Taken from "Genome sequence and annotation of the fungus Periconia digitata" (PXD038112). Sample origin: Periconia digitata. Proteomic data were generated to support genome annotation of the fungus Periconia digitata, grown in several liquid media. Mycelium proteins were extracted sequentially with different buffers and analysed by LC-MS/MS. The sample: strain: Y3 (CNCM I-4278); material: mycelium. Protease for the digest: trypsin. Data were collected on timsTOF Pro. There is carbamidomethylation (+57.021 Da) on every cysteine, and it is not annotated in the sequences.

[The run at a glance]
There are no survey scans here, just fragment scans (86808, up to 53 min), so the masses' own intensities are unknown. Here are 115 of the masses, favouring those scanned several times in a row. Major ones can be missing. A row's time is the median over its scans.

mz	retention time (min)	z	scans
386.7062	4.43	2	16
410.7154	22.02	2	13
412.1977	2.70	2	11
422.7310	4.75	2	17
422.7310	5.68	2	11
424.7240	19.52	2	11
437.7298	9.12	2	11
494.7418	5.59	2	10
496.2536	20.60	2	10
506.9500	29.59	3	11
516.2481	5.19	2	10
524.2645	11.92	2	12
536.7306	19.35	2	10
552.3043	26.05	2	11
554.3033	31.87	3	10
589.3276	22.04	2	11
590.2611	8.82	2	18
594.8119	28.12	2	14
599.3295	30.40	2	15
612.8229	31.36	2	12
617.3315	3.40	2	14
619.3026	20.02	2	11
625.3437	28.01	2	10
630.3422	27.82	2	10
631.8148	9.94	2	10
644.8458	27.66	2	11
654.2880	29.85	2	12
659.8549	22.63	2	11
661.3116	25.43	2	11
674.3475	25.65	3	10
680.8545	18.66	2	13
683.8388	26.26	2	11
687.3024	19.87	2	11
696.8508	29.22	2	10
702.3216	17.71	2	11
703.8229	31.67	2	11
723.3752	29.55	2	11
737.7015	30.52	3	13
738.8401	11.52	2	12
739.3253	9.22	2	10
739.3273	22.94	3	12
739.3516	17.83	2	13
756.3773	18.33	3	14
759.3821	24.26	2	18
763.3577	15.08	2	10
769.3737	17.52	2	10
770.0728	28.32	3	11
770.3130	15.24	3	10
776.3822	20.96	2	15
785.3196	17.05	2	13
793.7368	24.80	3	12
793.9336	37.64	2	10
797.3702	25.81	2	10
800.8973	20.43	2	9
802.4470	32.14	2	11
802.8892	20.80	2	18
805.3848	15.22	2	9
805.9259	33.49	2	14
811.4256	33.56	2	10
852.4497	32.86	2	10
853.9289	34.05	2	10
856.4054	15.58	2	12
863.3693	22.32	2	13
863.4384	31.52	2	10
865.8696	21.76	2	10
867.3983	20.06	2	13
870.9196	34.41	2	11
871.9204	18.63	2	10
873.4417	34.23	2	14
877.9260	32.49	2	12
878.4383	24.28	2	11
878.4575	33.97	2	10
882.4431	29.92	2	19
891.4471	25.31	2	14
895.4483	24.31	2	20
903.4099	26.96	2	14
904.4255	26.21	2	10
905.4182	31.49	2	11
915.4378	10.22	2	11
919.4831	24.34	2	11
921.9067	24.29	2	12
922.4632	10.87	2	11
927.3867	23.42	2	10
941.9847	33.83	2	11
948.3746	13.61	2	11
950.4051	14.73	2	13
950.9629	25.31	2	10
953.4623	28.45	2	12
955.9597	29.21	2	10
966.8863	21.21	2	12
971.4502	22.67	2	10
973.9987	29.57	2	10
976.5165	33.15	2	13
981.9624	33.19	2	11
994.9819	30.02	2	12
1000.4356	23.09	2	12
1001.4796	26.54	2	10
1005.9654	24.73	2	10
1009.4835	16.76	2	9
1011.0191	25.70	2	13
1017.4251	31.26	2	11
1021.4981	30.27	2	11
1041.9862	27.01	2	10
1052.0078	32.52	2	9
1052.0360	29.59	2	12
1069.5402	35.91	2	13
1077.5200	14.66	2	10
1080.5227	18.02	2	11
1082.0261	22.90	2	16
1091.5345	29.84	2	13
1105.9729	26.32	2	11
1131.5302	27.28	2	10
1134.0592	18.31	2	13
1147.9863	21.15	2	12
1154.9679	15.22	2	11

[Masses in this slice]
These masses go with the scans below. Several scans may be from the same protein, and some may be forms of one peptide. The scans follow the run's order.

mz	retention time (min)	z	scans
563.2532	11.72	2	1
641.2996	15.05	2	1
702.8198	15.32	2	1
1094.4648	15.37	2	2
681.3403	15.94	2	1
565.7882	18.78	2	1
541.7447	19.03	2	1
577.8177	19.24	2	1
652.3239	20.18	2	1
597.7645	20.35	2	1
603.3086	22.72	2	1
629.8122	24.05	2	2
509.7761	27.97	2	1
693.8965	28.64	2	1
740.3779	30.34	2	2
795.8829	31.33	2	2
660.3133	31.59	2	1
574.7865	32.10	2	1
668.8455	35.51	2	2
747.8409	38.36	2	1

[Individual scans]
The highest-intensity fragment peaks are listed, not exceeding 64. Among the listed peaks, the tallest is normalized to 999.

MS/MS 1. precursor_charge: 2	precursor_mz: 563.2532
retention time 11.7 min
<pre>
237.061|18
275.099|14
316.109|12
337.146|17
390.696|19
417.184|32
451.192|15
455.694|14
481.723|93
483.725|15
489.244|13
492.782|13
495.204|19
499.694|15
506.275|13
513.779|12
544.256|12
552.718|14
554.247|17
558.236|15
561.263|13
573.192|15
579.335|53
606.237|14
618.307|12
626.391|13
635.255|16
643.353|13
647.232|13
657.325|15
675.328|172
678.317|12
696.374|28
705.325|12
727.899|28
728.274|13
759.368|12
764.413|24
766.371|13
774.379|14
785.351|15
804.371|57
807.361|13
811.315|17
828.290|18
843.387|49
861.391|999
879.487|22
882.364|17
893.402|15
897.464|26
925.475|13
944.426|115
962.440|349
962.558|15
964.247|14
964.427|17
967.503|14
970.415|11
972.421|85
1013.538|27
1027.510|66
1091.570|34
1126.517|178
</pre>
Peptide: YTGEEEELR (prob. 0.99)
Matched peaks:
<pre>
237.061|18 (?)
275.099|14 (?)
316.109|12 (?)
337.146|17 (?)
390.696|19 (?)
417.184|32 (?)
451.192|15 (?)
455.694|14 (?)
481.723|93 (y8^2+)
483.725|15 (?)
489.244|13 (?)
492.782|13 (?)
495.204|19 (?)
499.694|15 (?)
506.275|13 (?)
513.779|12 (?)
544.256|12 (?)
552.718|14 (?)
554.247|17 (p-H2O^2+)
558.236|15 (?)
561.263|13 (?)
573.192|15 (?)
579.335|53 (?)
606.237|14 (?)
618.307|12 (?)
626.391|13 (?)
635.255|16 (?)
643.353|13 (?)
647.232|13 (?)
657.325|15 (?)
675.328|172 (y5)
678.317|12 (?)
696.374|28 (?)
705.325|12 (?)
727.899|28 (?)
728.274|13 (?)
759.368|12 (?)
764.413|24 (?)
766.371|13 (?)
774.379|14 (?)
785.351|15 (?)
804.371|57 (y6)
807.361|13 (?)
811.315|17 (?)
828.290|18 (?)
843.387|49 (y7-H2O)
861.391|999 (y7)
879.487|22 (?)
882.364|17 (?)
893.402|15 (?)
897.464|26 (?)
925.475|13 (?)
944.426|115 (y8-H2O)
962.440|349 (y8)
962.558|15 (?)
964.247|14 (?)
964.427|17 (?)
967.503|14 (?)
970.415|11 (?)
972.421|85 (?)
1013.538|27 (?)
1027.510|66 (?)
1091.570|34 (?)
1126.517|178 (?)
</pre>

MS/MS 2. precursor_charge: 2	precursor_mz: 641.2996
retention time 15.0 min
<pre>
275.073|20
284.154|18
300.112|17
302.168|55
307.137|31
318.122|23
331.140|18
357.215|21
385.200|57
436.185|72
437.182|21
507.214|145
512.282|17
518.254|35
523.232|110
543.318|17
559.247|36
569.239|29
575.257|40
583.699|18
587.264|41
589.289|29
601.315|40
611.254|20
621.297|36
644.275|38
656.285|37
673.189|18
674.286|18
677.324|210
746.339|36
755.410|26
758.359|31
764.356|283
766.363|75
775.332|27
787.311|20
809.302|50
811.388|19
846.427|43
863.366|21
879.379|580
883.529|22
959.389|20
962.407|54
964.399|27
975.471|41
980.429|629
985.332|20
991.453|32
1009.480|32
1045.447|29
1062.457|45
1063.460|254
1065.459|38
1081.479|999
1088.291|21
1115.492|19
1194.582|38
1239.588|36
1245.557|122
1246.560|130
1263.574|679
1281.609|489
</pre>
Peptide: SLTTDSGLAECK (prob. 0.99)
Matched peaks:
<pre>
275.073|20 (?)
284.154|18 (?)
300.112|17 (?)
302.168|55 (b3)
307.137|31 (?)
318.122|23 (?)
331.140|18 (?)
357.215|21 (?)
385.200|57 (?)
436.185|72 (y3)
437.182|21 (?)
507.214|145 (y4)
512.282|17 (?)
518.254|35 (b5)
523.232|110 (?)
543.318|17 (?)
559.247|36 (?)
569.239|29 (?)
575.257|40 (?)
583.699|18 (?)
587.264|41 (b6-H2O)
589.289|29 (?)
601.315|40 (?)
611.254|20 (?)
621.297|36 (?)
644.275|38 (?)
656.285|37 (?)
673.189|18 (?)
674.286|18 (?)
677.324|210 (y6)
746.339|36 (y7-H2O)
755.410|26 (?)
758.359|31 (?)
764.356|283 (y7)
766.363|75 (?)
775.332|27 (?)
787.311|20 (?)
809.302|50 (?)
811.388|19 (?)
846.427|43 (b9)
863.366|21 (?)
879.379|580 (y8)
883.529|22 (?)
959.389|20 (?)
962.407|54 (y9-H2O)
964.399|27 (?)
975.471|41 (b10)
980.429|629 (y9)
985.332|20 (?)
991.453|32 (?)
1009.480|32 (?)
1045.447|29 (?)
1062.457|45 (?)
1063.460|254 (y10-H2O)
1065.459|38 (?)
1081.479|999 (y10)
1088.291|21 (?)
1115.492|19 (?)
1194.582|38 (y11)
1239.588|36 (?)
1245.557|122 (?)
1246.560|130 (?)
1263.574|679 (?)
1281.609|489 (?)
</pre>

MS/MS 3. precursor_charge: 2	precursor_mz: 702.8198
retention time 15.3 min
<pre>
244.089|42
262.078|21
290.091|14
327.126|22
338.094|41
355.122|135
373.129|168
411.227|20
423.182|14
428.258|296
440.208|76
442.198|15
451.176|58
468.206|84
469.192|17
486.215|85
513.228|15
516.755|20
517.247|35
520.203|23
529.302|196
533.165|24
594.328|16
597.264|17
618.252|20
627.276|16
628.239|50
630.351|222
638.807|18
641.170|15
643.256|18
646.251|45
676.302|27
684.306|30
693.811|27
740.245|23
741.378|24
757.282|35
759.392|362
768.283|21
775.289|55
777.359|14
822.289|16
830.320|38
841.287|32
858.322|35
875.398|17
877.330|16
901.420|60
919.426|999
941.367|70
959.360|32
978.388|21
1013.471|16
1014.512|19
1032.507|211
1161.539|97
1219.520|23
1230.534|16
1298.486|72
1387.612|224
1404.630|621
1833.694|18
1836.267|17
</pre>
Peptide: ENEICETTPGVR (prob. 0.99)
Matched peaks:
<pre>
244.089|42 (b2)
262.078|21 (?)
290.091|14 (?)
327.126|22 (?)
338.094|41 (?)
355.122|135 (b3-H2O)
373.129|168 (b3)
411.227|20 (y4-NH3)
423.182|14 (?)
428.258|296 (y4)
440.208|76 (?)
442.198|15 (?)
451.176|58 (?)
468.206|84 (b4-H2O)
469.192|17 (b4-NH3)
486.215|85 (b4)
513.228|15 (?)
516.755|20 (y9^2+)
517.247|35 (?)
520.203|23 (?)
529.302|196 (y5)
533.165|24 (?)
594.328|16 (?)
597.264|17 (?)
618.252|20 (a5)
627.276|16 (?)
628.239|50 (b5-H2O)
630.351|222 (y6)
638.807|18 (?)
641.170|15 (?)
643.256|18 (?)
646.251|45 (b5)
676.302|27 (?)
684.306|30 (?)
693.811|27 (p-H2O^2+)
740.245|23 (?)
741.378|24 (y7-H2O)
757.282|35 (b6-H2O)
759.392|362 (y7)
768.283|21 (?)
775.289|55 (b6)
777.359|14 (?)
822.289|16 (?)
830.320|38 (?)
841.287|32 (?)
858.322|35 (b7-H2O)
875.398|17 (?)
877.330|16 (?)
901.420|60 (y8-H2O)
919.426|999 (y8)
941.367|70 (?)
959.360|32 (b8-H2O)
978.388|21 (?)
1013.471|16 (?)
1014.512|19 (y9-H2O)
1032.507|211 (y9)
1161.539|97 (y10)
1219.520|23 (?)
1230.534|16 (b11)
1298.486|72 (?)
1387.612|224 (?)
1404.630|621 (p)
1833.694|18 (?)
1836.267|17 (?)
</pre>

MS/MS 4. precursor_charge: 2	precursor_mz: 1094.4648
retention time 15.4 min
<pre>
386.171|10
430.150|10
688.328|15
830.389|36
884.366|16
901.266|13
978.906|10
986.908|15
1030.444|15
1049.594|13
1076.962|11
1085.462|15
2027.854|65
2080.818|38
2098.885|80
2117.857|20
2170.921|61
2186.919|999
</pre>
Peptide: SQTSAAAAAAAETDHSAGDDAQAA (prob. 0.60); alternatively something else (prob. 0.40)
Matched peaks:
<pre>
386.171|10 (b4-H2O)
430.150|10 (?)
688.328|15 (b8)
830.389|36 (b10)
884.366|16 (y20-NH3^2+)
901.266|13 (?)
978.906|10 (?)
986.908|15 (y22^2+)
1030.444|15 (?)
1049.594|13 (?)
1076.962|11 (?)
1085.462|15 (p-H2O^2+)
2027.854|65 (b22)
2080.818|38 (?)
2098.885|80 (b23)
2117.857|20 (?)
2170.921|61 (?)
2186.919|999 (?)
</pre>

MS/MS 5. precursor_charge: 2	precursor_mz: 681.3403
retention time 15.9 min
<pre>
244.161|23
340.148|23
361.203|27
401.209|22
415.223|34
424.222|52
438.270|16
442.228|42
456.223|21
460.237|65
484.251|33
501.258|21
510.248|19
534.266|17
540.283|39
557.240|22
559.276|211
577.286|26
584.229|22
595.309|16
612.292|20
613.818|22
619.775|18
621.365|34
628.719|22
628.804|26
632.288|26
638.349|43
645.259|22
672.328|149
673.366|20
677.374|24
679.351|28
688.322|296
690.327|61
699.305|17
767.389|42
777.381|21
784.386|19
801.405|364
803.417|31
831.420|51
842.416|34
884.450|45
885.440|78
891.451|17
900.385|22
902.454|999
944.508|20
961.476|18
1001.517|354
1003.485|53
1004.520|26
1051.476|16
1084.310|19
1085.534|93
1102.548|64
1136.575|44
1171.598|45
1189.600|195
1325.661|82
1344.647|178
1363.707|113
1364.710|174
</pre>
Peptide: TASTVTLEGTEPR (prob. 0.99)
Matched peaks:
<pre>
244.161|23 (?)
340.148|23 (?)
361.203|27 (?)
401.209|22 (y3)
415.223|34 (?)
424.222|52 (?)
438.270|16 (?)
442.228|42 (b5-H2O)
456.223|21 (?)
460.237|65 (b5)
484.251|33 (y4-H2O)
501.258|21 (y9^2+)
510.248|19 (?)
534.266|17 (?)
540.283|39 (?)
557.240|22 (?)
559.276|211 (y5)
577.286|26 (?)
584.229|22 (?)
595.309|16 (y11^2+)
612.292|20 (?)
613.818|22 (?)
619.775|18 (?)
621.365|34 (?)
628.719|22 (?)
628.804|26 (?)
632.288|26 (?)
638.349|43 (?)
645.259|22 (?)
672.328|149 (p-H2O^2+)
673.366|20 (?)
677.374|24 (?)
679.351|28 (?)
688.322|296 (y6)
690.327|61 (?)
699.305|17 (?)
767.389|42 (?)
777.381|21 (?)
784.386|19 (y7-NH3)
801.405|364 (y7)
803.417|31 (b8)
831.420|51 (?)
842.416|34 (b9-H2O)
884.450|45 (y8-H2O)
885.440|78 (?)
891.451|17 (?)
900.385|22 (?)
902.454|999 (y8)
944.508|20 (?)
961.476|18 (b10)
1001.517|354 (y9)
1003.485|53 (?)
1004.520|26 (?)
1051.476|16 (?)
1084.310|19 (?)
1085.534|93 (y10-NH3)
1102.548|64 (?)
1136.575|44 (?)
1171.598|45 (y11-H2O)
1189.600|195 (y11)
1325.661|82 (?)
1344.647|178 (?)
1363.707|113 (?)
1364.710|174 (?)
</pre>

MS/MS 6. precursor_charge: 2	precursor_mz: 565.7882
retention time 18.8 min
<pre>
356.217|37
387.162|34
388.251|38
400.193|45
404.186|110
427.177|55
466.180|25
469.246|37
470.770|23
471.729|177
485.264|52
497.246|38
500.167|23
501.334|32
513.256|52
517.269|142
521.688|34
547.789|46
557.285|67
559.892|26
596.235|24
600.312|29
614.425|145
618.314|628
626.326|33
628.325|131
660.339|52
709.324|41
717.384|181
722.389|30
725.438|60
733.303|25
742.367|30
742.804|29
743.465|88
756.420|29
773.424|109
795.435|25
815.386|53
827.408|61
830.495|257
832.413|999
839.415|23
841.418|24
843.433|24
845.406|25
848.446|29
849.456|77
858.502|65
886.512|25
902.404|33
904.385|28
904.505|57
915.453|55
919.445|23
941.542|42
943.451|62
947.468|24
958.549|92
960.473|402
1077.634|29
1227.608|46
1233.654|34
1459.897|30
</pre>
Peptide: GLQDVTINDR (prob. 0.99)
Matched peaks:
<pre>
356.217|37 (?)
387.162|34 (y3-NH3)
388.251|38 (?)
400.193|45 (?)
404.186|110 (y3)
427.177|55 (?)
466.180|25 (?)
469.246|37 (?)
470.770|23 (?)
471.729|177 (y8-H2O^2+)
485.264|52 (?)
497.246|38 (?)
500.167|23 (?)
501.334|32 (?)
513.256|52 (b5)
517.269|142 (y4)
521.688|34 (?)
547.789|46 (?)
557.285|67 (?)
559.892|26 (?)
596.235|24 (?)
600.312|29 (y5-H2O)
614.425|145 (?)
618.314|628 (y5)
626.326|33 (?)
628.325|131 (?)
660.339|52 (?)
709.324|41 (?)
717.384|181 (y6)
722.389|30 (?)
725.438|60 (?)
733.303|25 (?)
742.367|30 (?)
742.804|29 (?)
743.465|88 (?)
756.420|29 (?)
773.424|109 (?)
795.435|25 (?)
815.386|53 (y7-NH3)
827.408|61 (?)
830.495|257 (?)
832.413|999 (y7)
839.415|23 (?)
841.418|24 (?)
843.433|24 (?)
845.406|25 (?)
848.446|29 (?)
849.456|77 (?)
858.502|65 (?)
886.512|25 (?)
902.404|33 (?)
904.385|28 (?)
904.505|57 (?)
915.453|55 (?)
919.445|23 (?)
941.542|42 (?)
943.451|62 (y8-NH3)
947.468|24 (?)
958.549|92 (?)
960.473|402 (y8)
1077.634|29 (?)
1227.608|46 (?)
1233.654|34 (?)
1459.897|30 (?)
</pre>

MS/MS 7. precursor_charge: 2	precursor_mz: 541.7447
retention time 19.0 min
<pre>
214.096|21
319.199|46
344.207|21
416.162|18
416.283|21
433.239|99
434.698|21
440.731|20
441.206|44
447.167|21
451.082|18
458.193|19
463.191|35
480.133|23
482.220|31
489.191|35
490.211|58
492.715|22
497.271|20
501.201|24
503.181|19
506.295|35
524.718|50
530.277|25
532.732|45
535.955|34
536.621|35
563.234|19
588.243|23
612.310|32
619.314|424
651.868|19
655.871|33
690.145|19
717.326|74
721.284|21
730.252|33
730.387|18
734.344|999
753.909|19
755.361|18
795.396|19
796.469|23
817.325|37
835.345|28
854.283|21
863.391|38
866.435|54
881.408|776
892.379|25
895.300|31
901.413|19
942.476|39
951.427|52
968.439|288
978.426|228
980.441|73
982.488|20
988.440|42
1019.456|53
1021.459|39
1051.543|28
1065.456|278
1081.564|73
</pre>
Peptide: NSFDWNATK (prob. 0.99)
Matched peaks:
<pre>
214.096|21 (?)
319.199|46 (y3)
344.207|21 (?)
416.162|18 (?)
416.283|21 (?)
433.239|99 (y4)
434.698|21 (?)
440.731|20 (?)
441.206|44 (y7^2+)
447.167|21 (?)
451.082|18 (?)
458.193|19 (?)
463.191|35 (?)
480.133|23 (?)
482.220|31 (?)
489.191|35 (?)
490.211|58 (?)
492.715|22 (?)
497.271|20 (?)
501.201|24 (?)
503.181|19 (?)
506.295|35 (?)
524.718|50 (?)
530.277|25 (?)
532.732|45 (p-H2O^2+)
535.955|34 (?)
536.621|35 (?)
563.234|19 (?)
588.243|23 (?)
612.310|32 (?)
619.314|424 (y5)
651.868|19 (?)
655.871|33 (?)
690.145|19 (?)
717.326|74 (y6-NH3)
721.284|21 (?)
730.252|33 (?)
730.387|18 (?)
734.344|999 (y6)
753.909|19 (?)
755.361|18 (?)
795.396|19 (?)
796.469|23 (?)
817.325|37 (b7-H2O)
835.345|28 (b7)
854.283|21 (?)
863.391|38 (y7-H2O)
866.435|54 (?)
881.408|776 (y7)
892.379|25 (?)
895.300|31 (?)
901.413|19 (?)
942.476|39 (?)
951.427|52 (y8-NH3)
968.439|288 (y8)
978.426|228 (?)
980.441|73 (?)
982.488|20 (?)
988.440|42 (?)
1019.456|53 (?)
1021.459|39 (?)
1051.543|28 (?)
1065.456|278 (?)
1081.564|73 (?)
</pre>

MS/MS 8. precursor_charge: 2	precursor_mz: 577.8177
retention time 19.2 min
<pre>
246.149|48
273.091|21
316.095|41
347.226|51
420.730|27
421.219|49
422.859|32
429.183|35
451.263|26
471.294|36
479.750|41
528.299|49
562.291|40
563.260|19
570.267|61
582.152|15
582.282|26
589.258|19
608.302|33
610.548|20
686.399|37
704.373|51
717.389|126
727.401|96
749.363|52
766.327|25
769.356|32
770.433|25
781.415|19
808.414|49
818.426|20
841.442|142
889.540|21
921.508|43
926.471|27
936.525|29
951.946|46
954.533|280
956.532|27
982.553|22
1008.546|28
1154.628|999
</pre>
Peptide: TVIHELDLSK (prob. 0.95)
Matched peaks:
<pre>
246.149|48 (?)
273.091|21 (?)
316.095|41 (?)
347.226|51 (y3)
420.730|27 (?)
421.219|49 (y7^2+)
422.859|32 (?)
429.183|35 (?)
451.263|26 (b4)
471.294|36 (?)
479.750|41 (?)
528.299|49 (?)
562.291|40 (b5-H2O)
563.260|19 (?)
570.267|61 (?)
582.152|15 (?)
582.282|26 (?)
589.258|19 (?)
608.302|33 (?)
610.548|20 (?)
686.399|37 (?)
704.373|51 (y6)
717.389|126 (?)
727.401|96 (?)
749.363|52 (?)
766.327|25 (?)
769.356|32 (?)
770.433|25 (?)
781.415|19 (?)
808.414|49 (b7)
818.426|20 (?)
841.442|142 (y7)
889.540|21 (?)
921.508|43 (b8)
926.471|27 (?)
936.525|29 (y8-H2O)
951.946|46 (?)
954.533|280 (y8)
956.532|27 (?)
982.553|22 (?)
1008.546|28 (b9)
1154.628|999 (p)
</pre>

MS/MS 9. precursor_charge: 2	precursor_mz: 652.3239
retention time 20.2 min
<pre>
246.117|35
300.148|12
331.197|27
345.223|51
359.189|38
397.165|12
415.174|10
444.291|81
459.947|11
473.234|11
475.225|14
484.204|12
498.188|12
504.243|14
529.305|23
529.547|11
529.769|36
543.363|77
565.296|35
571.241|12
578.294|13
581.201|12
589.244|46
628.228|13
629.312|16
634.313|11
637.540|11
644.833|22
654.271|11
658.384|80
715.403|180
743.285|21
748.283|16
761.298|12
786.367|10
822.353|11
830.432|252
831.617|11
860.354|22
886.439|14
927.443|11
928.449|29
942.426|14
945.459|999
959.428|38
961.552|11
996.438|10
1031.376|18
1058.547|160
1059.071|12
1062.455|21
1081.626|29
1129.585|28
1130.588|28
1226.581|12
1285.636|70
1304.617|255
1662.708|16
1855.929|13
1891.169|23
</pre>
Peptide: SSAIDDGDVVVAR (prob. 0.99)
Matched peaks:
<pre>
246.117|35 (?)
300.148|12 (?)
331.197|27 (a4)
345.223|51 (y3)
359.189|38 (b4)
397.165|12 (?)
415.174|10 (?)
444.291|81 (y4)
459.947|11 (?)
473.234|11 (y9^2+)
475.225|14 (?)
484.204|12 (?)
498.188|12 (?)
504.243|14 (?)
529.305|23 (?)
529.547|11 (?)
529.769|36 (y10^2+)
543.363|77 (y5)
565.296|35 (y11^2+)
571.241|12 (b6-H2O)
578.294|13 (?)
581.201|12 (?)
589.244|46 (b6)
628.228|13 (?)
629.312|16 (?)
634.313|11 (?)
637.540|11 (?)
644.833|22 (?)
654.271|11 (?)
658.384|80 (y6)
715.403|180 (y7)
743.285|21 (b8-H2O)
748.283|16 (?)
761.298|12 (b8)
786.367|10 (?)
822.353|11 (?)
830.432|252 (y8)
831.617|11 (?)
860.354|22 (b9)
886.439|14 (?)
927.443|11 (y9-H2O)
928.449|29 (y9-NH3)
942.426|14 (?)
945.459|999 (y9)
959.428|38 (b10)
961.552|11 (?)
996.438|10 (?)
1031.376|18 (?)
1058.547|160 (y10)
1059.071|12 (?)
1062.455|21 (?)
1081.626|29 (?)
1129.585|28 (y11)
1130.588|28 (y11 iso1)
1226.581|12 (?)
1285.636|70 (?)
1304.617|255 (?)
1662.708|16 (?)
1855.929|13 (?)
1891.169|23 (?)
</pre>

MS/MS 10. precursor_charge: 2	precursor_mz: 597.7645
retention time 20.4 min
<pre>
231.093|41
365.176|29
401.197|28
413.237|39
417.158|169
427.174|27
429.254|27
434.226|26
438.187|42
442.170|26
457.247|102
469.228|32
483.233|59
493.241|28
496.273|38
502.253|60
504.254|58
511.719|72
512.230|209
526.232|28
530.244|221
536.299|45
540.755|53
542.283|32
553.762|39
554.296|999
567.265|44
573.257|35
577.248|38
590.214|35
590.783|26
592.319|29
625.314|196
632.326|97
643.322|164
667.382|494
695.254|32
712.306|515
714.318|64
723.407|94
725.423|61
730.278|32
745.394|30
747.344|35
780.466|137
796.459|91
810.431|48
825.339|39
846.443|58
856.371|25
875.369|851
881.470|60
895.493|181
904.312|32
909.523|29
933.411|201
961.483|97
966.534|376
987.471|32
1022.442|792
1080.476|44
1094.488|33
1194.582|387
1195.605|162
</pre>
Peptide: TAFYDYASEK (prob. 0.90)
Matched peaks:
<pre>
231.093|41 (?)
365.176|29 (?)
401.197|28 (?)
413.237|39 (?)
417.158|169 (?)
427.174|27 (?)
429.254|27 (?)
434.226|26 (y4)
438.187|42 (y7^2+)
442.170|26 (?)
457.247|102 (?)
469.228|32 (?)
483.233|59 (b4)
493.241|28 (?)
496.273|38 (?)
502.253|60 (?)
504.254|58 (?)
511.719|72 (y8^2+)
512.230|209 (?)
526.232|28 (?)
530.244|221 (?)
536.299|45 (?)
540.755|53 (?)
542.283|32 (?)
553.762|39 (?)
554.296|999 (?)
567.265|44 (?)
573.257|35 (?)
577.248|38 (?)
590.214|35 (?)
590.783|26 (?)
592.319|29 (?)
625.314|196 (?)
632.326|97 (?)
643.322|164 (?)
667.382|494 (?)
695.254|32 (?)
712.306|515 (y6)
714.318|64 (?)
723.407|94 (?)
725.423|61 (?)
730.278|32 (?)
745.394|30 (?)
747.344|35 (?)
780.466|137 (?)
796.459|91 (?)
810.431|48 (?)
825.339|39 (?)
846.443|58 (?)
856.371|25 (?)
875.369|851 (y7)
881.470|60 (?)
895.493|181 (?)
904.312|32 (?)
909.523|29 (?)
933.411|201 (?)
961.483|97 (?)
966.534|376 (?)
987.471|32 (?)
1022.442|792 (y8)
1080.476|44 (?)
1094.488|33 (?)
1194.582|387 (?)
1195.605|162 (?)
</pre>

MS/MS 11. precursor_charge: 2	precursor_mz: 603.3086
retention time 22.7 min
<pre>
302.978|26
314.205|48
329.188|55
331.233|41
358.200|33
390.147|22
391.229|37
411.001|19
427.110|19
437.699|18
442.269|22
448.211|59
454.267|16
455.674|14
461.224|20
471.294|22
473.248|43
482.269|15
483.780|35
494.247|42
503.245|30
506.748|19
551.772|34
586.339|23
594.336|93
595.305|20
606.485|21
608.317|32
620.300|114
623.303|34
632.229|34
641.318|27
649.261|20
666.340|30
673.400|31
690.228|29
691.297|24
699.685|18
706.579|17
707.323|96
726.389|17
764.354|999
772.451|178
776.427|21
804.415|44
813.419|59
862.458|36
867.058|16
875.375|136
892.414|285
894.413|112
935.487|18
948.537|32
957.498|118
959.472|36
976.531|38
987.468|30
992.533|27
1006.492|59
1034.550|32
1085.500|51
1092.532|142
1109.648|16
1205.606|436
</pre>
Peptide: LSLQGSFDNPK (prob. 0.99)
Matched peaks:
<pre>
302.978|26 (?)
314.205|48 (b3)
329.188|55 (?)
331.233|41 (?)
358.200|33 (y3)
390.147|22 (?)
391.229|37 (?)
411.001|19 (?)
427.110|19 (?)
437.699|18 (y8-H2O^2+)
442.269|22 (b4)
448.211|59 (?)
454.267|16 (?)
455.674|14 (?)
461.224|20 (?)
471.294|22 (?)
473.248|43 (?)
482.269|15 (b5-NH3)
483.780|35 (?)
494.247|42 (y9-H2O^2+)
503.245|30 (y9^2+)
506.748|19 (?)
551.772|34 (?)
586.339|23 (?)
594.336|93 (?)
595.305|20 (?)
606.485|21 (?)
608.317|32 (?)
620.300|114 (y5)
623.303|34 (?)
632.229|34 (?)
641.318|27 (?)
649.261|20 (?)
666.340|30 (?)
673.400|31 (?)
690.228|29 (?)
691.297|24 (?)
699.685|18 (?)
706.579|17 (?)
707.323|96 (y6)
726.389|17 (?)
764.354|999 (y7)
772.451|178 (?)
776.427|21 (?)
804.415|44 (?)
813.419|59 (?)
862.458|36 (?)
867.058|16 (?)
875.375|136 (y8-NH3)
892.414|285 (y8)
894.413|112 (?)
935.487|18 (?)
948.537|32 (?)
957.498|118 (?)
959.472|36 (?)
976.531|38 (?)
987.468|30 (y9-H2O)
992.533|27 (?)
1006.492|59 (?)
1034.550|32 (?)
1085.500|51 (?)
1092.532|142 (y10)
1109.648|16 (?)
1205.606|436 (p)
</pre>

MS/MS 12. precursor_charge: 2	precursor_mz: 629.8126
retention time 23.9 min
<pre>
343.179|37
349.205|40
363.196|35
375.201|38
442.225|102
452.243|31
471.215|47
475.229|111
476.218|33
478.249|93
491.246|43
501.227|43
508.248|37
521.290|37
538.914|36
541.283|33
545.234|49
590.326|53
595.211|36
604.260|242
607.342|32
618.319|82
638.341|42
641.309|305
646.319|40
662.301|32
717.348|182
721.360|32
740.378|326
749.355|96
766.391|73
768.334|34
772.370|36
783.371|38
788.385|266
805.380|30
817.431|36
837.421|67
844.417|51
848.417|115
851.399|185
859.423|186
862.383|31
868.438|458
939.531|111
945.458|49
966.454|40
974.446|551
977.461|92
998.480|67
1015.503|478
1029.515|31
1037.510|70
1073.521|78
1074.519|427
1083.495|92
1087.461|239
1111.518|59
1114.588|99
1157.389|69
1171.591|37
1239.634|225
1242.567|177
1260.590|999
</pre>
Peptide: SGVFQVYETTK (prob. 0.99)
Matched peaks:
<pre>
343.179|37 (?)
349.205|40 (y3)
363.196|35 (?)
375.201|38 (internal VFQ)
442.225|102 (?)
452.243|31 (?)
471.215|47 (?)
475.229|111 (?)
476.218|33 (?)
478.249|93 (y4)
491.246|43 (?)
501.227|43 (?)
508.248|37 (y8^2+)
521.290|37 (?)
538.914|36 (?)
541.283|33 (?)
545.234|49 (?)
590.326|53 (a6)
595.211|36 (?)
604.260|242 (?)
607.342|32 (?)
618.319|82 (b6)
638.341|42 (?)
641.309|305 (y5)
646.319|40 (?)
662.301|32 (?)
717.348|182 (?)
721.360|32 (?)
740.378|326 (y6)
749.355|96 (?)
766.391|73 (?)
768.334|34 (?)
772.370|36 (?)
783.371|38 (?)
788.385|266 (?)
805.380|30 (?)
817.431|36 (?)
837.421|67 (?)
844.417|51 (?)
848.417|115 (?)
851.399|185 (y7-NH3)
859.423|186 (?)
862.383|31 (?)
868.438|458 (y7)
939.531|111 (?)
945.458|49 (?)
966.454|40 (?)
974.446|551 (?)
977.461|92 (?)
998.480|67 (y8-NH3)
1015.503|478 (y8)
1029.515|31 (?)
1037.510|70 (?)
1073.521|78 (?)
1074.519|427 (?)
1083.495|92 (?)
1087.461|239 (?)
1111.518|59 (?)
1114.588|99 (y9)
1157.389|69 (?)
1171.591|37 (y10)
1239.634|225 (?)
1242.567|177 (?)
1260.590|999 (?)
</pre>
Likely also present: ALVDAALEDQGR (2+, m/z 629.32): y6 at 717.35; y7 at 788.39; y8 at 859.42; y9 at 974.45; y10 at 1073.52

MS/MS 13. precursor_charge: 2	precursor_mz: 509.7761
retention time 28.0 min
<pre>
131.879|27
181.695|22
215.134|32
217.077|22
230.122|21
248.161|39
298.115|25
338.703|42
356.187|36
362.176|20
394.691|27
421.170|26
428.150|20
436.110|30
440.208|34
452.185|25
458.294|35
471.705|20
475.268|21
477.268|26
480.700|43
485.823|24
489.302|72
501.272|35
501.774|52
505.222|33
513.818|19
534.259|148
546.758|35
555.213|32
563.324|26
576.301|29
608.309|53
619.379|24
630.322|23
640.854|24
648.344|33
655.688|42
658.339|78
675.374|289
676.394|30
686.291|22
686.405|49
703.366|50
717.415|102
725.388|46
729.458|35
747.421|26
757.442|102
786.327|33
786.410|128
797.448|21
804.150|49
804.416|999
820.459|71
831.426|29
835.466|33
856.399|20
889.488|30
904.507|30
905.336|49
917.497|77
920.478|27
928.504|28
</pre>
Peptide: TLEWAGLTK (prob. 0.85); alternatively something else (prob. 0.15)
Matched peaks:
<pre>
131.879|27 (?)
181.695|22 (?)
215.134|32 (b2)
217.077|22 (?)
230.122|21 (?)
248.161|39 (y2)
298.115|25 (?)
338.703|42 (?)
356.187|36 (?)
362.176|20 (?)
394.691|27 (?)
421.170|26 (?)
428.150|20 (?)
436.110|30 (?)
440.208|34 (?)
452.185|25 (?)
458.294|35 (?)
471.705|20 (?)
475.268|21 (?)
477.268|26 (?)
480.700|43 (?)
485.823|24 (?)
489.302|72 (y5)
501.272|35 (?)
501.774|52 (?)
505.222|33 (?)
513.818|19 (?)
534.259|148 (?)
546.758|35 (?)
555.213|32 (?)
563.324|26 (?)
576.301|29 (?)
608.309|53 (?)
619.379|24 (?)
630.322|23 (?)
640.854|24 (?)
648.344|33 (?)
655.688|42 (?)
658.339|78 (?)
675.374|289 (y6)
676.394|30 (?)
686.291|22 (?)
686.405|49 (?)
703.366|50 (?)
717.415|102 (?)
725.388|46 (?)
729.458|35 (?)
747.421|26 (?)
757.442|102 (?)
786.327|33 (?)
786.410|128 (y7-H2O)
797.448|21 (?)
804.150|49 (?)
804.416|999 (y7)
820.459|71 (?)
831.426|29 (?)
835.466|33 (?)
856.399|20 (?)
889.488|30 (?)
904.507|30 (?)
905.336|49 (?)
917.497|77 (y8)
920.478|27 (?)
928.504|28 (?)
</pre>

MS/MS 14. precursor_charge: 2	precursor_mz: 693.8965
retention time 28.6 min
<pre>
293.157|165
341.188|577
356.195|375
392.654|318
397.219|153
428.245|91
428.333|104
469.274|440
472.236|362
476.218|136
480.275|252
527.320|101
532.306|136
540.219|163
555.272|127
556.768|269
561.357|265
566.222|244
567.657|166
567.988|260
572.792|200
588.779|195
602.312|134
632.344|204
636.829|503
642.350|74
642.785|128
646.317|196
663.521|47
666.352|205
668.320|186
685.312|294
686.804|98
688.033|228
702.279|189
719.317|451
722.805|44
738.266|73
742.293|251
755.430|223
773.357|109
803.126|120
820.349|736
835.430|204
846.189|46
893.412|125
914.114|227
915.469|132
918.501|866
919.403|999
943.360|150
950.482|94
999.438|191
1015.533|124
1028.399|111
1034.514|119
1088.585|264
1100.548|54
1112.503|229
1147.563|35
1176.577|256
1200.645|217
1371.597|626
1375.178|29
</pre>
Peptide: GLNAIYLQGPNVK (prob. 0.30); alternatively something else (prob. 0.70)
Matched peaks:
<pre>
293.157|165 (?)
341.188|577 (?)
356.195|375 (b4)
392.654|318 (?)
397.219|153 (?)
428.245|91 (?)
428.333|104 (?)
469.274|440 (b5)
472.236|362 (?)
476.218|136 (?)
480.275|252 (?)
527.320|101 (?)
532.306|136 (?)
540.219|163 (?)
555.272|127 (?)
556.768|269 (?)
561.357|265 (?)
566.222|244 (?)
567.657|166 (?)
567.988|260 (?)
572.792|200 (?)
588.779|195 (?)
602.312|134 (?)
632.344|204 (b6)
636.829|503 (?)
642.350|74 (y6)
642.785|128 (?)
646.317|196 (?)
663.521|47 (?)
666.352|205 (?)
668.320|186 (?)
685.312|294 (?)
686.804|98 (?)
688.033|228 (?)
702.279|189 (?)
719.317|451 (?)
722.805|44 (?)
738.266|73 (?)
742.293|251 (?)
755.430|223 (y7)
773.357|109 (?)
803.126|120 (?)
820.349|736 (?)
835.430|204 (?)
846.189|46 (?)
893.412|125 (?)
914.114|227 (?)
915.469|132 (?)
918.501|866 (y8)
919.403|999 (?)
943.360|150 (?)
950.482|94 (?)
999.438|191 (?)
1015.533|124 (?)
1028.399|111 (?)
1034.514|119 (?)
1088.585|264 (?)
1100.548|54 (?)
1112.503|229 (?)
1147.563|35 (?)
1176.577|256 (?)
1200.645|217 (?)
1371.597|626 (?)
1375.178|29 (?)
</pre>

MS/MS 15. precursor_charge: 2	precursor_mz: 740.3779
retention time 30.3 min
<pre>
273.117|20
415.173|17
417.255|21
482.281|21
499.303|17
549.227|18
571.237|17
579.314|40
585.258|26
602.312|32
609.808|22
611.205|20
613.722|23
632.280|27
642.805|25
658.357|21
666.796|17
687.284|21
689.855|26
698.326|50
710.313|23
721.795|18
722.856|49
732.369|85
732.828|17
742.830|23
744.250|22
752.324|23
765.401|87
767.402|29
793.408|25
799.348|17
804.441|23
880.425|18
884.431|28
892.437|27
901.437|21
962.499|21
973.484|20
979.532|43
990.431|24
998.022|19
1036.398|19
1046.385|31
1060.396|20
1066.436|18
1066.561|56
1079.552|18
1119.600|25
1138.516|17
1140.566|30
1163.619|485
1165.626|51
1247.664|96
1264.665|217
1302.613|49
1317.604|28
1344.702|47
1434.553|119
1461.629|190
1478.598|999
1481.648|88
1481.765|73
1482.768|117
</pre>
Peptide: TNTPSTLWYLQR (prob. 0.99)
Matched peaks:
<pre>
273.117|20 (?)
415.173|17 (?)
417.255|21 (?)
482.281|21 (?)
499.303|17 (?)
549.227|18 (?)
571.237|17 (?)
579.314|40 (?)
585.258|26 (?)
602.312|32 (?)
609.808|22 (?)
611.205|20 (?)
613.722|23 (?)
632.280|27 (?)
642.805|25 (?)
658.357|21 (?)
666.796|17 (?)
687.284|21 (?)
689.855|26 (y11^2+)
698.326|50 (b7-NH3)
710.313|23 (?)
721.795|18 (?)
722.856|49 (?)
732.369|85 (?)
732.828|17 (?)
742.830|23 (?)
744.250|22 (?)
752.324|23 (?)
765.401|87 (y5)
767.402|29 (?)
793.408|25 (?)
799.348|17 (?)
804.441|23 (?)
880.425|18 (?)
884.431|28 (?)
892.437|27 (?)
901.437|21 (b8)
962.499|21 (y7-NH3)
973.484|20 (?)
979.532|43 (y7)
990.431|24 (?)
998.022|19 (?)
1036.398|19 (?)
1046.385|31 (?)
1060.396|20 (?)
1066.436|18 (?)
1066.561|56 (y8)
1079.552|18 (?)
1119.600|25 (?)
1138.516|17 (?)
1140.566|30 (?)
1163.619|485 (y9)
1165.626|51 (?)
1247.664|96 (?)
1264.665|217 (y10)
1302.613|49 (?)
1317.604|28 (?)
1344.702|47 (?)
1434.553|119 (?)
1461.629|190 (?)
1478.598|999 (?)
1481.648|88 (?)
1481.765|73 (?)
1482.768|117 (?)
</pre>

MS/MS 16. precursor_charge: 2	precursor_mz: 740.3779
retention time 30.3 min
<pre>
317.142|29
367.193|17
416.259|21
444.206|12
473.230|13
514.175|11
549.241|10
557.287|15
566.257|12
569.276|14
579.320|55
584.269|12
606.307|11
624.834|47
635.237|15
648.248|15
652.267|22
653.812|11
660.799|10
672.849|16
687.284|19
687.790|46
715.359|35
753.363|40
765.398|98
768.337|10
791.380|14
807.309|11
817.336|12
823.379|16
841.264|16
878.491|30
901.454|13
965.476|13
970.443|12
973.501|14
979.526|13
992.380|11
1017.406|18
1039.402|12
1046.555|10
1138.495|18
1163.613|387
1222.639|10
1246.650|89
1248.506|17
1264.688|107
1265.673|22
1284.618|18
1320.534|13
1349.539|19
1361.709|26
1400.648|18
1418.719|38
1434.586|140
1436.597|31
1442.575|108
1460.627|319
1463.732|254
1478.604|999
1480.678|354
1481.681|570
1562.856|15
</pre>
Same precursor as scan 15 and at about the same time. Recurring here: scan 15's y5, y7 and y9.
Peptide: TNTPSTLWYLQR (prob. 0.99)
Matched peaks:
<pre>
317.142|29 (b3)
367.193|17 (?)
416.259|21 (y3)
444.206|12 (?)
473.230|13 (?)
514.175|11 (?)
549.241|10 (?)
557.287|15 (?)
566.257|12 (?)
569.276|14 (?)
579.320|55 (y4)
584.269|12 (b6-H2O)
606.307|11 (?)
624.834|47 (?)
635.237|15 (?)
648.248|15 (?)
652.267|22 (?)
653.812|11 (?)
660.799|10 (?)
672.849|16 (?)
687.284|19 (?)
687.790|46 (?)
715.359|35 (b7)
753.363|40 (?)
765.398|98 (y5)
768.337|10 (?)
791.380|14 (?)
807.309|11 (?)
817.336|12 (?)
823.379|16 (?)
841.264|16 (?)
878.491|30 (y6)
901.454|13 (?)
965.476|13 (?)
970.443|12 (?)
973.501|14 (?)
979.526|13 (y7)
992.380|11 (?)
1017.406|18 (?)
1039.402|12 (?)
1046.555|10 (?)
1138.495|18 (?)
1163.613|387 (y9)
1222.639|10 (?)
1246.650|89 (y10-H2O)
1248.506|17 (?)
1264.688|107 (?)
1265.673|22 (?)
1284.618|18 (?)
1320.534|13 (?)
1349.539|19 (?)
1361.709|26 (?)
1400.648|18 (?)
1418.719|38 (?)
1434.586|140 (?)
1436.597|31 (?)
1442.575|108 (?)
1460.627|319 (?)
1463.732|254 (?)
1478.604|999 (?)
1480.678|354 (?)
1481.681|570 (?)
1562.856|15 (?)
</pre>

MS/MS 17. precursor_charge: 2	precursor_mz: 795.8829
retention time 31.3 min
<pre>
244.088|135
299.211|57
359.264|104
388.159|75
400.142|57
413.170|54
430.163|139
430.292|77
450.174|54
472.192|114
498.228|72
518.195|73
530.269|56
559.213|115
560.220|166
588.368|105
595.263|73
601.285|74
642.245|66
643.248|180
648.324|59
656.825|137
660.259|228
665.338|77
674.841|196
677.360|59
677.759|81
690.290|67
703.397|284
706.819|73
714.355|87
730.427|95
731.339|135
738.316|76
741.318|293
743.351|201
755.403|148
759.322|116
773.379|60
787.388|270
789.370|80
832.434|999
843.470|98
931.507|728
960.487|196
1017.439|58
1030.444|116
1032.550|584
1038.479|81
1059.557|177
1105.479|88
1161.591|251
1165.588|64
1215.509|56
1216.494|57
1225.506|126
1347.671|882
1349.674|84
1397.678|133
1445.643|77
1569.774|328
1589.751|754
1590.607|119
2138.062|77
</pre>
Peptide: DQWETVEDGTALVK (prob. 0.99)
Matched peaks:
<pre>
244.088|135 (b2)
299.211|57 (?)
359.264|104 (y3)
388.159|75 (?)
400.142|57 (?)
413.170|54 (?)
430.163|139 (b3)
430.292|77 (y4)
450.174|54 (?)
472.192|114 (?)
498.228|72 (?)
518.195|73 (?)
530.269|56 (?)
559.213|115 (b4)
560.220|166 (?)
588.368|105 (y6)
595.263|73 (?)
601.285|74 (?)
642.245|66 (b5-H2O)
643.248|180 (?)
648.324|59 (?)
656.825|137 (?)
660.259|228 (b5)
665.338|77 (y12-H2O^2+)
674.841|196 (?)
677.360|59 (?)
677.759|81 (?)
690.290|67 (?)
703.397|284 (y7)
706.819|73 (?)
714.355|87 (?)
730.427|95 (?)
731.339|135 (?)
738.316|76 (?)
741.318|293 (b6-H2O)
743.351|201 (?)
755.403|148 (?)
759.322|116 (b6)
773.379|60 (?)
787.388|270 (?)
789.370|80 (?)
832.434|999 (y8)
843.470|98 (?)
931.507|728 (y9)
960.487|196 (?)
1017.439|58 (?)
1030.444|116 (?)
1032.550|584 (y10)
1038.479|81 (?)
1059.557|177 (?)
1105.479|88 (?)
1161.591|251 (y11)
1165.588|64 (?)
1215.509|56 (?)
1216.494|57 (?)
1225.506|126 (?)
1347.671|882 (y12)
1349.674|84 (?)
1397.678|133 (?)
1445.643|77 (?)
1569.774|328 (?)
1589.751|754 (?)
1590.607|119 (?)
2138.062|77 (?)
</pre>

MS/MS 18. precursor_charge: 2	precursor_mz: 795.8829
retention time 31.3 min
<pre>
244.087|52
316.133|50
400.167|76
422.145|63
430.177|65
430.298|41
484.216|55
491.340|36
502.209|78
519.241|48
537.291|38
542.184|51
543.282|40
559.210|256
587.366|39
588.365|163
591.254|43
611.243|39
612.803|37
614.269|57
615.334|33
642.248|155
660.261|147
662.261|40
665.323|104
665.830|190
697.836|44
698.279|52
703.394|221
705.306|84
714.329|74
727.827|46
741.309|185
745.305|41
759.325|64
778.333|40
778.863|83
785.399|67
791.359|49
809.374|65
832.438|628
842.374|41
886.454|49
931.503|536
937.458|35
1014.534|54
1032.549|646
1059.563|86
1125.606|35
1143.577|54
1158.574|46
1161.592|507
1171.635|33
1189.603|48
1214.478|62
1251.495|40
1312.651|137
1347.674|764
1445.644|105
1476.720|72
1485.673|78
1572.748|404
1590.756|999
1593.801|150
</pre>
The same precursor as scan 17 and at about the same time. The peaks in common include that scan's y4, y6, y7, y8, y9, y10, y11 and y12.
Peptide: DQWETVEDGTALVK (prob. 0.99)
Matched peaks:
<pre>
244.087|52 (b2)
316.133|50 (?)
400.167|76 (?)
422.145|63 (?)
430.177|65 (?)
430.298|41 (y4)
484.216|55 (?)
491.340|36 (?)
502.209|78 (?)
519.241|48 (?)
537.291|38 (?)
542.184|51 (b4-NH3)
543.282|40 (?)
559.210|256 (b4)
587.366|39 (?)
588.365|163 (y6)
591.254|43 (?)
611.243|39 (?)
612.803|37 (?)
614.269|57 (?)
615.334|33 (?)
642.248|155 (b5-H2O)
660.261|147 (b5)
662.261|40 (?)
665.323|104 (y12-H2O^2+)
665.830|190 (y12-NH3^2+)
697.836|44 (?)
698.279|52 (?)
703.394|221 (y7)
705.306|84 (?)
714.329|74 (?)
727.827|46 (?)
741.309|185 (b6-H2O)
745.305|41 (?)
759.325|64 (b6)
778.333|40 (?)
778.863|83 (?)
785.399|67 (?)
791.359|49 (?)
809.374|65 (?)
832.438|628 (y8)
842.374|41 (?)
886.454|49 (?)
931.503|536 (y9)
937.458|35 (?)
1014.534|54 (y10-H2O)
1032.549|646 (y10)
1059.563|86 (?)
1125.606|35 (?)
1143.577|54 (y11-H2O)
1158.574|46 (?)
1161.592|507 (y11)
1171.635|33 (?)
1189.603|48 (?)
1214.478|62 (b11-H2O)
1251.495|40 (?)
1312.651|137 (?)
1347.674|764 (y12)
1445.644|105 (?)
1476.720|72 (?)
1485.673|78 (?)
1572.748|404 (?)
1590.756|999 (p)
1593.801|150 (?)
</pre>

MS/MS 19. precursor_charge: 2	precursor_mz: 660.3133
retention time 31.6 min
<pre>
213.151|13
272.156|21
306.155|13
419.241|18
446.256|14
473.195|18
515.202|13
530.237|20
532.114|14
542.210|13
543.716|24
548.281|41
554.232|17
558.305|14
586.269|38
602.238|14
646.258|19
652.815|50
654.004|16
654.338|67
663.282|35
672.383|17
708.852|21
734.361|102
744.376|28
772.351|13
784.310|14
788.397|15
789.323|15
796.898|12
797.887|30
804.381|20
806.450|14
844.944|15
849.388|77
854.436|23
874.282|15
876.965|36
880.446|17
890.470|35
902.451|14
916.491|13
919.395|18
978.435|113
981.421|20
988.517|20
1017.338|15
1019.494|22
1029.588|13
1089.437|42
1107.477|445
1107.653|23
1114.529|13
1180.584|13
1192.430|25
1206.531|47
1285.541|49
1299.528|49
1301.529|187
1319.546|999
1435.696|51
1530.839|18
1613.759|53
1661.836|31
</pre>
Peptide: LVEEDWELMR (prob. 0.99)
Matched peaks:
<pre>
213.151|13 (?)
272.156|21 (?)
306.155|13 (y2)
419.241|18 (y3)
446.256|14 (?)
473.195|18 (?)
515.202|13 (?)
530.237|20 (?)
532.114|14 (?)
542.210|13 (?)
543.716|24 (?)
548.281|41 (y4)
554.232|17 (y8^2+)
558.305|14 (?)
586.269|38 (b5)
602.238|14 (?)
646.258|19 (?)
652.815|50 (?)
654.004|16 (?)
654.338|67 (?)
663.282|35 (?)
672.383|17 (?)
708.852|21 (?)
734.361|102 (y5)
744.376|28 (?)
772.351|13 (b6)
784.310|14 (?)
788.397|15 (?)
789.323|15 (?)
796.898|12 (?)
797.887|30 (?)
804.381|20 (?)
806.450|14 (?)
844.944|15 (?)
849.388|77 (y6)
854.436|23 (?)
874.282|15 (?)
876.965|36 (?)
880.446|17 (?)
890.470|35 (?)
902.451|14 (?)
916.491|13 (?)
919.395|18 (?)
978.435|113 (y7)
981.421|20 (?)
988.517|20 (?)
1017.338|15 (?)
1019.494|22 (?)
1029.588|13 (?)
1089.437|42 (?)
1107.477|445 (y8)
1107.653|23 (?)
1114.529|13 (?)
1180.584|13 (?)
1192.430|25 (?)
1206.531|47 (y9)
1285.541|49 (?)
1299.528|49 (?)
1301.529|187 (?)
1319.546|999 (?)
1435.696|51 (?)
1530.839|18 (?)
1613.759|53 (?)
1661.836|31 (?)
</pre>

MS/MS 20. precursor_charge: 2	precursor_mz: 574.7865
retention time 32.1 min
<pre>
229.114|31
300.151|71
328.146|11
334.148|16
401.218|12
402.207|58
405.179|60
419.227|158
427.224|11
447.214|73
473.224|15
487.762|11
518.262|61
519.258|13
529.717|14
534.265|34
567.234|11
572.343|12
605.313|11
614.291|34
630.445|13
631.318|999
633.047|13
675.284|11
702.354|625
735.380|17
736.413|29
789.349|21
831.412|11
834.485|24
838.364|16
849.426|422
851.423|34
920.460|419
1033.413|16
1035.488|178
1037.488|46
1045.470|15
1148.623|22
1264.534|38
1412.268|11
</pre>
Peptide: LDAFAPDLMR (prob. 0.99)
Matched peaks:
<pre>
229.114|31 (b2)
300.151|71 (b3)
328.146|11 (?)
334.148|16 (?)
401.218|12 (?)
402.207|58 (y3-NH3)
405.179|60 (?)
419.227|158 (a4)
427.224|11 (?)
447.214|73 (b4)
473.224|15 (?)
487.762|11 (?)
518.262|61 (b5)
519.258|13 (?)
529.717|14 (?)
534.265|34 (y4)
567.234|11 (?)
572.343|12 (?)
605.313|11 (?)
614.291|34 (y5-NH3)
630.445|13 (?)
631.318|999 (y5)
633.047|13 (?)
675.284|11 (?)
702.354|625 (y6)
735.380|17 (?)
736.413|29 (?)
789.349|21 (?)
831.412|11 (y7-H2O)
834.485|24 (?)
838.364|16 (?)
849.426|422 (y7)
851.423|34 (?)
920.460|419 (y8)
1033.413|16 (?)
1035.488|178 (y9)
1037.488|46 (?)
1045.470|15 (?)
1148.623|22 (?)
1264.534|38 (?)
1412.268|11 (?)
</pre>

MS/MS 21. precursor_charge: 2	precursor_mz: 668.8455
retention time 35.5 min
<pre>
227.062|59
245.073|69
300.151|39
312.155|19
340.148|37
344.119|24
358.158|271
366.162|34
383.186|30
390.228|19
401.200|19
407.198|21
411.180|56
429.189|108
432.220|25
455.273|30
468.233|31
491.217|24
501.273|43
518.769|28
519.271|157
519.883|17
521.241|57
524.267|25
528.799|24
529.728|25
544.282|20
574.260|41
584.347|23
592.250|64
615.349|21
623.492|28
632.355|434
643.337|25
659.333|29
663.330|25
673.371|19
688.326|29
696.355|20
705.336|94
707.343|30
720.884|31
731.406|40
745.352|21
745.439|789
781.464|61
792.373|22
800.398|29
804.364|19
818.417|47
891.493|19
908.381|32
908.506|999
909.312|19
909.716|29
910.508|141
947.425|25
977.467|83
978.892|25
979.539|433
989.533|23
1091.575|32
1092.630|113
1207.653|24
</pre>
Peptide: EDLAYLLESGVK (prob. 0.99)
Matched peaks:
<pre>
227.062|59 (b2-H2O)
245.073|69 (b2)
300.151|39 (internal DLA)
312.155|19 (?)
340.148|37 (b3-H2O)
344.119|24 (?)
358.158|271 (b3)
366.162|34 (?)
383.186|30 (?)
390.228|19 (y4)
401.200|19 (a4)
407.198|21 (?)
411.180|56 (b4-H2O)
429.189|108 (b4)
432.220|25 (?)
455.273|30 (?)
468.233|31 (?)
491.217|24 (?)
501.273|43 (y5-H2O)
518.769|28 (?)
519.271|157 (y5)
519.883|17 (?)
521.241|57 (?)
524.267|25 (?)
528.799|24 (?)
529.728|25 (?)
544.282|20 (?)
574.260|41 (b5-H2O)
584.347|23 (?)
592.250|64 (b5)
615.349|21 (?)
623.492|28 (?)
632.355|434 (y6)
643.337|25 (?)
659.333|29 (?)
663.330|25 (?)
673.371|19 (?)
688.326|29 (?)
696.355|20 (?)
705.336|94 (b6)
707.343|30 (?)
720.884|31 (?)
731.406|40 (?)
745.352|21 (?)
745.439|789 (y7)
781.464|61 (?)
792.373|22 (?)
800.398|29 (b7-H2O)
804.364|19 (?)
818.417|47 (b7)
891.493|19 (y8-NH3)
908.381|32 (?)
908.506|999 (y8)
909.312|19 (?)
909.716|29 (?)
910.508|141 (?)
947.425|25 (?)
977.467|83 (?)
978.892|25 (?)
979.539|433 (y9)
989.533|23 (?)
1091.575|32 (?)
1092.630|113 (y10)
1207.653|24 (y11)
</pre>

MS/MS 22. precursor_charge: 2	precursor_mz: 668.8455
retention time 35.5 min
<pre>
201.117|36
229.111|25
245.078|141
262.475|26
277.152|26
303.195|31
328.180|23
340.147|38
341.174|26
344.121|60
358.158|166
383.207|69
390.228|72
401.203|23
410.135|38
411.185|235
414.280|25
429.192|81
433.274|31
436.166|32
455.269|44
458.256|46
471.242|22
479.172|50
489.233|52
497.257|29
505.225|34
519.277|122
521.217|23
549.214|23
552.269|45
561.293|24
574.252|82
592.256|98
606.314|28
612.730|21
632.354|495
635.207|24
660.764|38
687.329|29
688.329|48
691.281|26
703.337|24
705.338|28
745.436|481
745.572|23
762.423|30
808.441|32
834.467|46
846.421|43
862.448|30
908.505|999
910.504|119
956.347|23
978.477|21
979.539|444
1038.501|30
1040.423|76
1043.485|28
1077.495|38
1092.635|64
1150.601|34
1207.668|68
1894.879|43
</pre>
The same precursor as scan 21 and at about the same time. Shared peaks include that scan's y4, y5, y6, y7, y8, y9, y10 and y11.
Peptide: EDLAYLLESGVK (prob. 0.99)
Matched peaks:
<pre>
201.117|36 (?)
229.111|25 (?)
245.078|141 (b2)
262.475|26 (?)
277.152|26 (internal YL)
303.195|31 (y3)
328.180|23 (?)
340.147|38 (b3-H2O)
341.174|26 (?)
344.121|60 (?)
358.158|166 (b3)
383.207|69 (?)
390.228|72 (y4)
401.203|23 (a4)
410.135|38 (?)
411.185|235 (b4-H2O)
414.280|25 (?)
429.192|81 (b4)
433.274|31 (?)
436.166|32 (?)
455.269|44 (?)
458.256|46 (?)
471.242|22 (?)
479.172|50 (?)
489.233|52 (?)
497.257|29 (?)
505.225|34 (?)
519.277|122 (y5)
521.217|23 (?)
549.214|23 (?)
552.269|45 (?)
561.293|24 (?)
574.252|82 (b5-H2O)
592.256|98 (b5)
606.314|28 (?)
612.730|21 (?)
632.354|495 (y6)
635.207|24 (?)
660.764|38 (?)
687.329|29 (b6-H2O)
688.329|48 (?)
691.281|26 (?)
703.337|24 (?)
705.338|28 (b6)
745.436|481 (y7)
745.572|23 (?)
762.423|30 (?)
808.441|32 (?)
834.467|46 (?)
846.421|43 (?)
862.448|30 (?)
908.505|999 (y8)
910.504|119 (?)
956.347|23 (?)
978.477|21 (?)
979.539|444 (y9)
1038.501|30 (?)
1040.423|76 (?)
1043.485|28 (?)
1077.495|38 (?)
1092.635|64 (y10)
1150.601|34 (?)
1207.668|68 (y11)
1894.879|43 (?)
</pre>

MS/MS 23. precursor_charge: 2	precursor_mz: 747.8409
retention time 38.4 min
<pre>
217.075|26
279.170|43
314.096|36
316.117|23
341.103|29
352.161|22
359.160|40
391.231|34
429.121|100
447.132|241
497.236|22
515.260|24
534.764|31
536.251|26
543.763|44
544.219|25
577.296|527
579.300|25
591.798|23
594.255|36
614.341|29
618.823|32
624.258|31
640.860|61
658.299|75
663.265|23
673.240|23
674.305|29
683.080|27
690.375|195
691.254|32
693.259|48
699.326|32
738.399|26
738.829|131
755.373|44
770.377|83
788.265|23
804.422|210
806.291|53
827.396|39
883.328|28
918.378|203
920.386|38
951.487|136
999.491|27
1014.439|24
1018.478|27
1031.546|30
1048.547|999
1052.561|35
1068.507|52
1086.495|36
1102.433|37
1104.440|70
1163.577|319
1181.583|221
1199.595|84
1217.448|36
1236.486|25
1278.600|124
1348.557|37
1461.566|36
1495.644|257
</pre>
Peptide: DTDDPFNIGEMIK (prob. 0.99)
Matched peaks:
<pre>
217.075|26 (?)
279.170|43 (?)
314.096|36 (b3-H2O)
316.117|23 (?)
341.103|29 (?)
352.161|22 (?)
359.160|40 (?)
391.231|34 (y3)
429.121|100 (b4-H2O)
447.132|241 (b4)
497.236|22 (?)
515.260|24 (?)
534.764|31 (?)
536.251|26 (?)
543.763|44 (?)
544.219|25 (?)
577.296|527 (y5)
579.300|25 (?)
591.798|23 (?)
594.255|36 (?)
614.341|29 (?)
618.823|32 (?)
624.258|31 (?)
640.860|61 (?)
658.299|75 (?)
663.265|23 (?)
673.240|23 (b6-H2O)
674.305|29 (?)
683.080|27 (?)
690.375|195 (y6)
691.254|32 (b6)
693.259|48 (?)
699.326|32 (?)
738.399|26 (?)
738.829|131 (p-H2O^2+)
755.373|44 (?)
770.377|83 (?)
788.265|23 (b7-NH3)
804.422|210 (y7)
806.291|53 (?)
827.396|39 (?)
883.328|28 (?)
918.378|203 (b8)
920.386|38 (?)
951.487|136 (y8)
999.491|27 (?)
1014.439|24 (?)
1018.478|27 (?)
1031.546|30 (?)
1048.547|999 (y9)
1052.561|35 (?)
1068.507|52 (?)
1086.495|36 (?)
1102.433|37 (?)
1104.440|70 (b10)
1163.577|319 (y10)
1181.583|221 (?)
1199.595|84 (?)
1217.448|36 (b11-H2O)
1236.486|25 (?)
1278.600|124 (y11)
1348.557|37 (b12)
1461.566|36 (?)
1495.644|257 (?)
</pre>

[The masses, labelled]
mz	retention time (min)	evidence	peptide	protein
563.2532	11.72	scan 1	YTGEEEELR	Pre-mRNA-processing protein 45 (A0A9W4XUD3)
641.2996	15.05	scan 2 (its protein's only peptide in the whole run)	SLTTDSGLAECK	D-serine dehydratase-like domain-containing protein (A0A9W4UP19) (rests on one peptide)
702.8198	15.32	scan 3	ENEICETTPGVR	Carboxypeptidase (A0A9W4UDQ2)
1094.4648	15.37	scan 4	SQTSAAAAAAAETDHSAGDDAQAA (uncertain)	AMP deaminase (A0A9W4UAY7), if the peptide is right
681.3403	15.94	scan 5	TASTVTLEGTEPR	AMP deaminase (A0A9W4UAY7)
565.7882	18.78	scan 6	GLQDVTINDR	Pre-mRNA-processing protein 45 (A0A9W4XUD3)
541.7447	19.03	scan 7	NSFDWNATK	Hemerythrin-like domain-containing protein (A0A9W4UP36)
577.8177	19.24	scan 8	TVIHELDLSK	Uncharacterized protein (A0A9W4UDY3)
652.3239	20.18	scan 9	SSAIDDGDVVVAR	AMP deaminase (A0A9W4UAY7)
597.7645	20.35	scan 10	TAFYDYASEK	AMP deaminase (A0A9W4UAY7)
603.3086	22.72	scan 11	LSLQGSFDNPK	AMP deaminase (A0A9W4UAY7)
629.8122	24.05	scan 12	SGVFQVYETTK	AMP deaminase (A0A9W4UAY7)
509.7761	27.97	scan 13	TLEWAGLTK	Uncharacterized protein (A0A9W4UDY3)
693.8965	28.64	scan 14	GLNAIYLQGPNVK (only a guess)	Hemerythrin-like domain-containing protein (A0A9W4UP36), if the peptide is right
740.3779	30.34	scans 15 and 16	TNTPSTLWYLQR	Uncharacterized protein (A0A9W4UDY3)
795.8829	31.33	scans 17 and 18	DQWETVEDGTALVK	Carboxypeptidase (A0A9W4UDQ2)
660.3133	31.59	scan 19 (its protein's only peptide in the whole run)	LVEEDWELMR	Lysophospholipase (A0A9W4U2K6) (rests on one peptide)
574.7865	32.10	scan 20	LDAFAPDLMR	Hemerythrin-like domain-containing protein (A0A9W4UP36)
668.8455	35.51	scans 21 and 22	EDLAYLLESGVK	Carboxypeptidase (A0A9W4UDQ2)
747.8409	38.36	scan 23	DTDDPFNIGEMIK	Pre-mRNA-processing protein 45 (A0A9W4XUD3)

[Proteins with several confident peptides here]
- Scans 1, 6 and 23: 3 peptides of Pre-mRNA-processing protein 45 (PDIGIT_LOCUS6254, A0A9W4XUD3). These scans cover residues 15-23, 281-290 and 513-525 of its 557 residues.
- Scans 3, 17, 18, 21 and 22: 3 peptides of Carboxypeptidase (PDIGIT_LOCUS6060, A0A9W4UDQ2). These scans cover residues 47-58, 439-450 and 587-600 of its 665 residues.
- Scans 5, 9, 10, 11 and 12: 5 peptides of AMP deaminase (PDIGIT_LOCUS4645, A0A9W4UAY7). These scans cover residues 99-108, 292-302, 379-389, 1061-1073 and 1089-1101 of its 1120 residues. Scan 4 may belong here too.
- Scans 7 and 20: 2 peptides of Hemerythrin-like domain-containing protein (PDIGIT_LOCUS12899, A0A9W4UP36). These scans cover residues 94-102 and 105-114 of its 218 residues. Scan 14 may belong here too.
- Scans 8, 13, 15 and 16: 3 peptides of Uncharacterized protein (PDIGIT_LOCUS7264, A0A9W4UDY3). These scans cover residues 60-69, 236-247 and 315-323 of its 331 residues.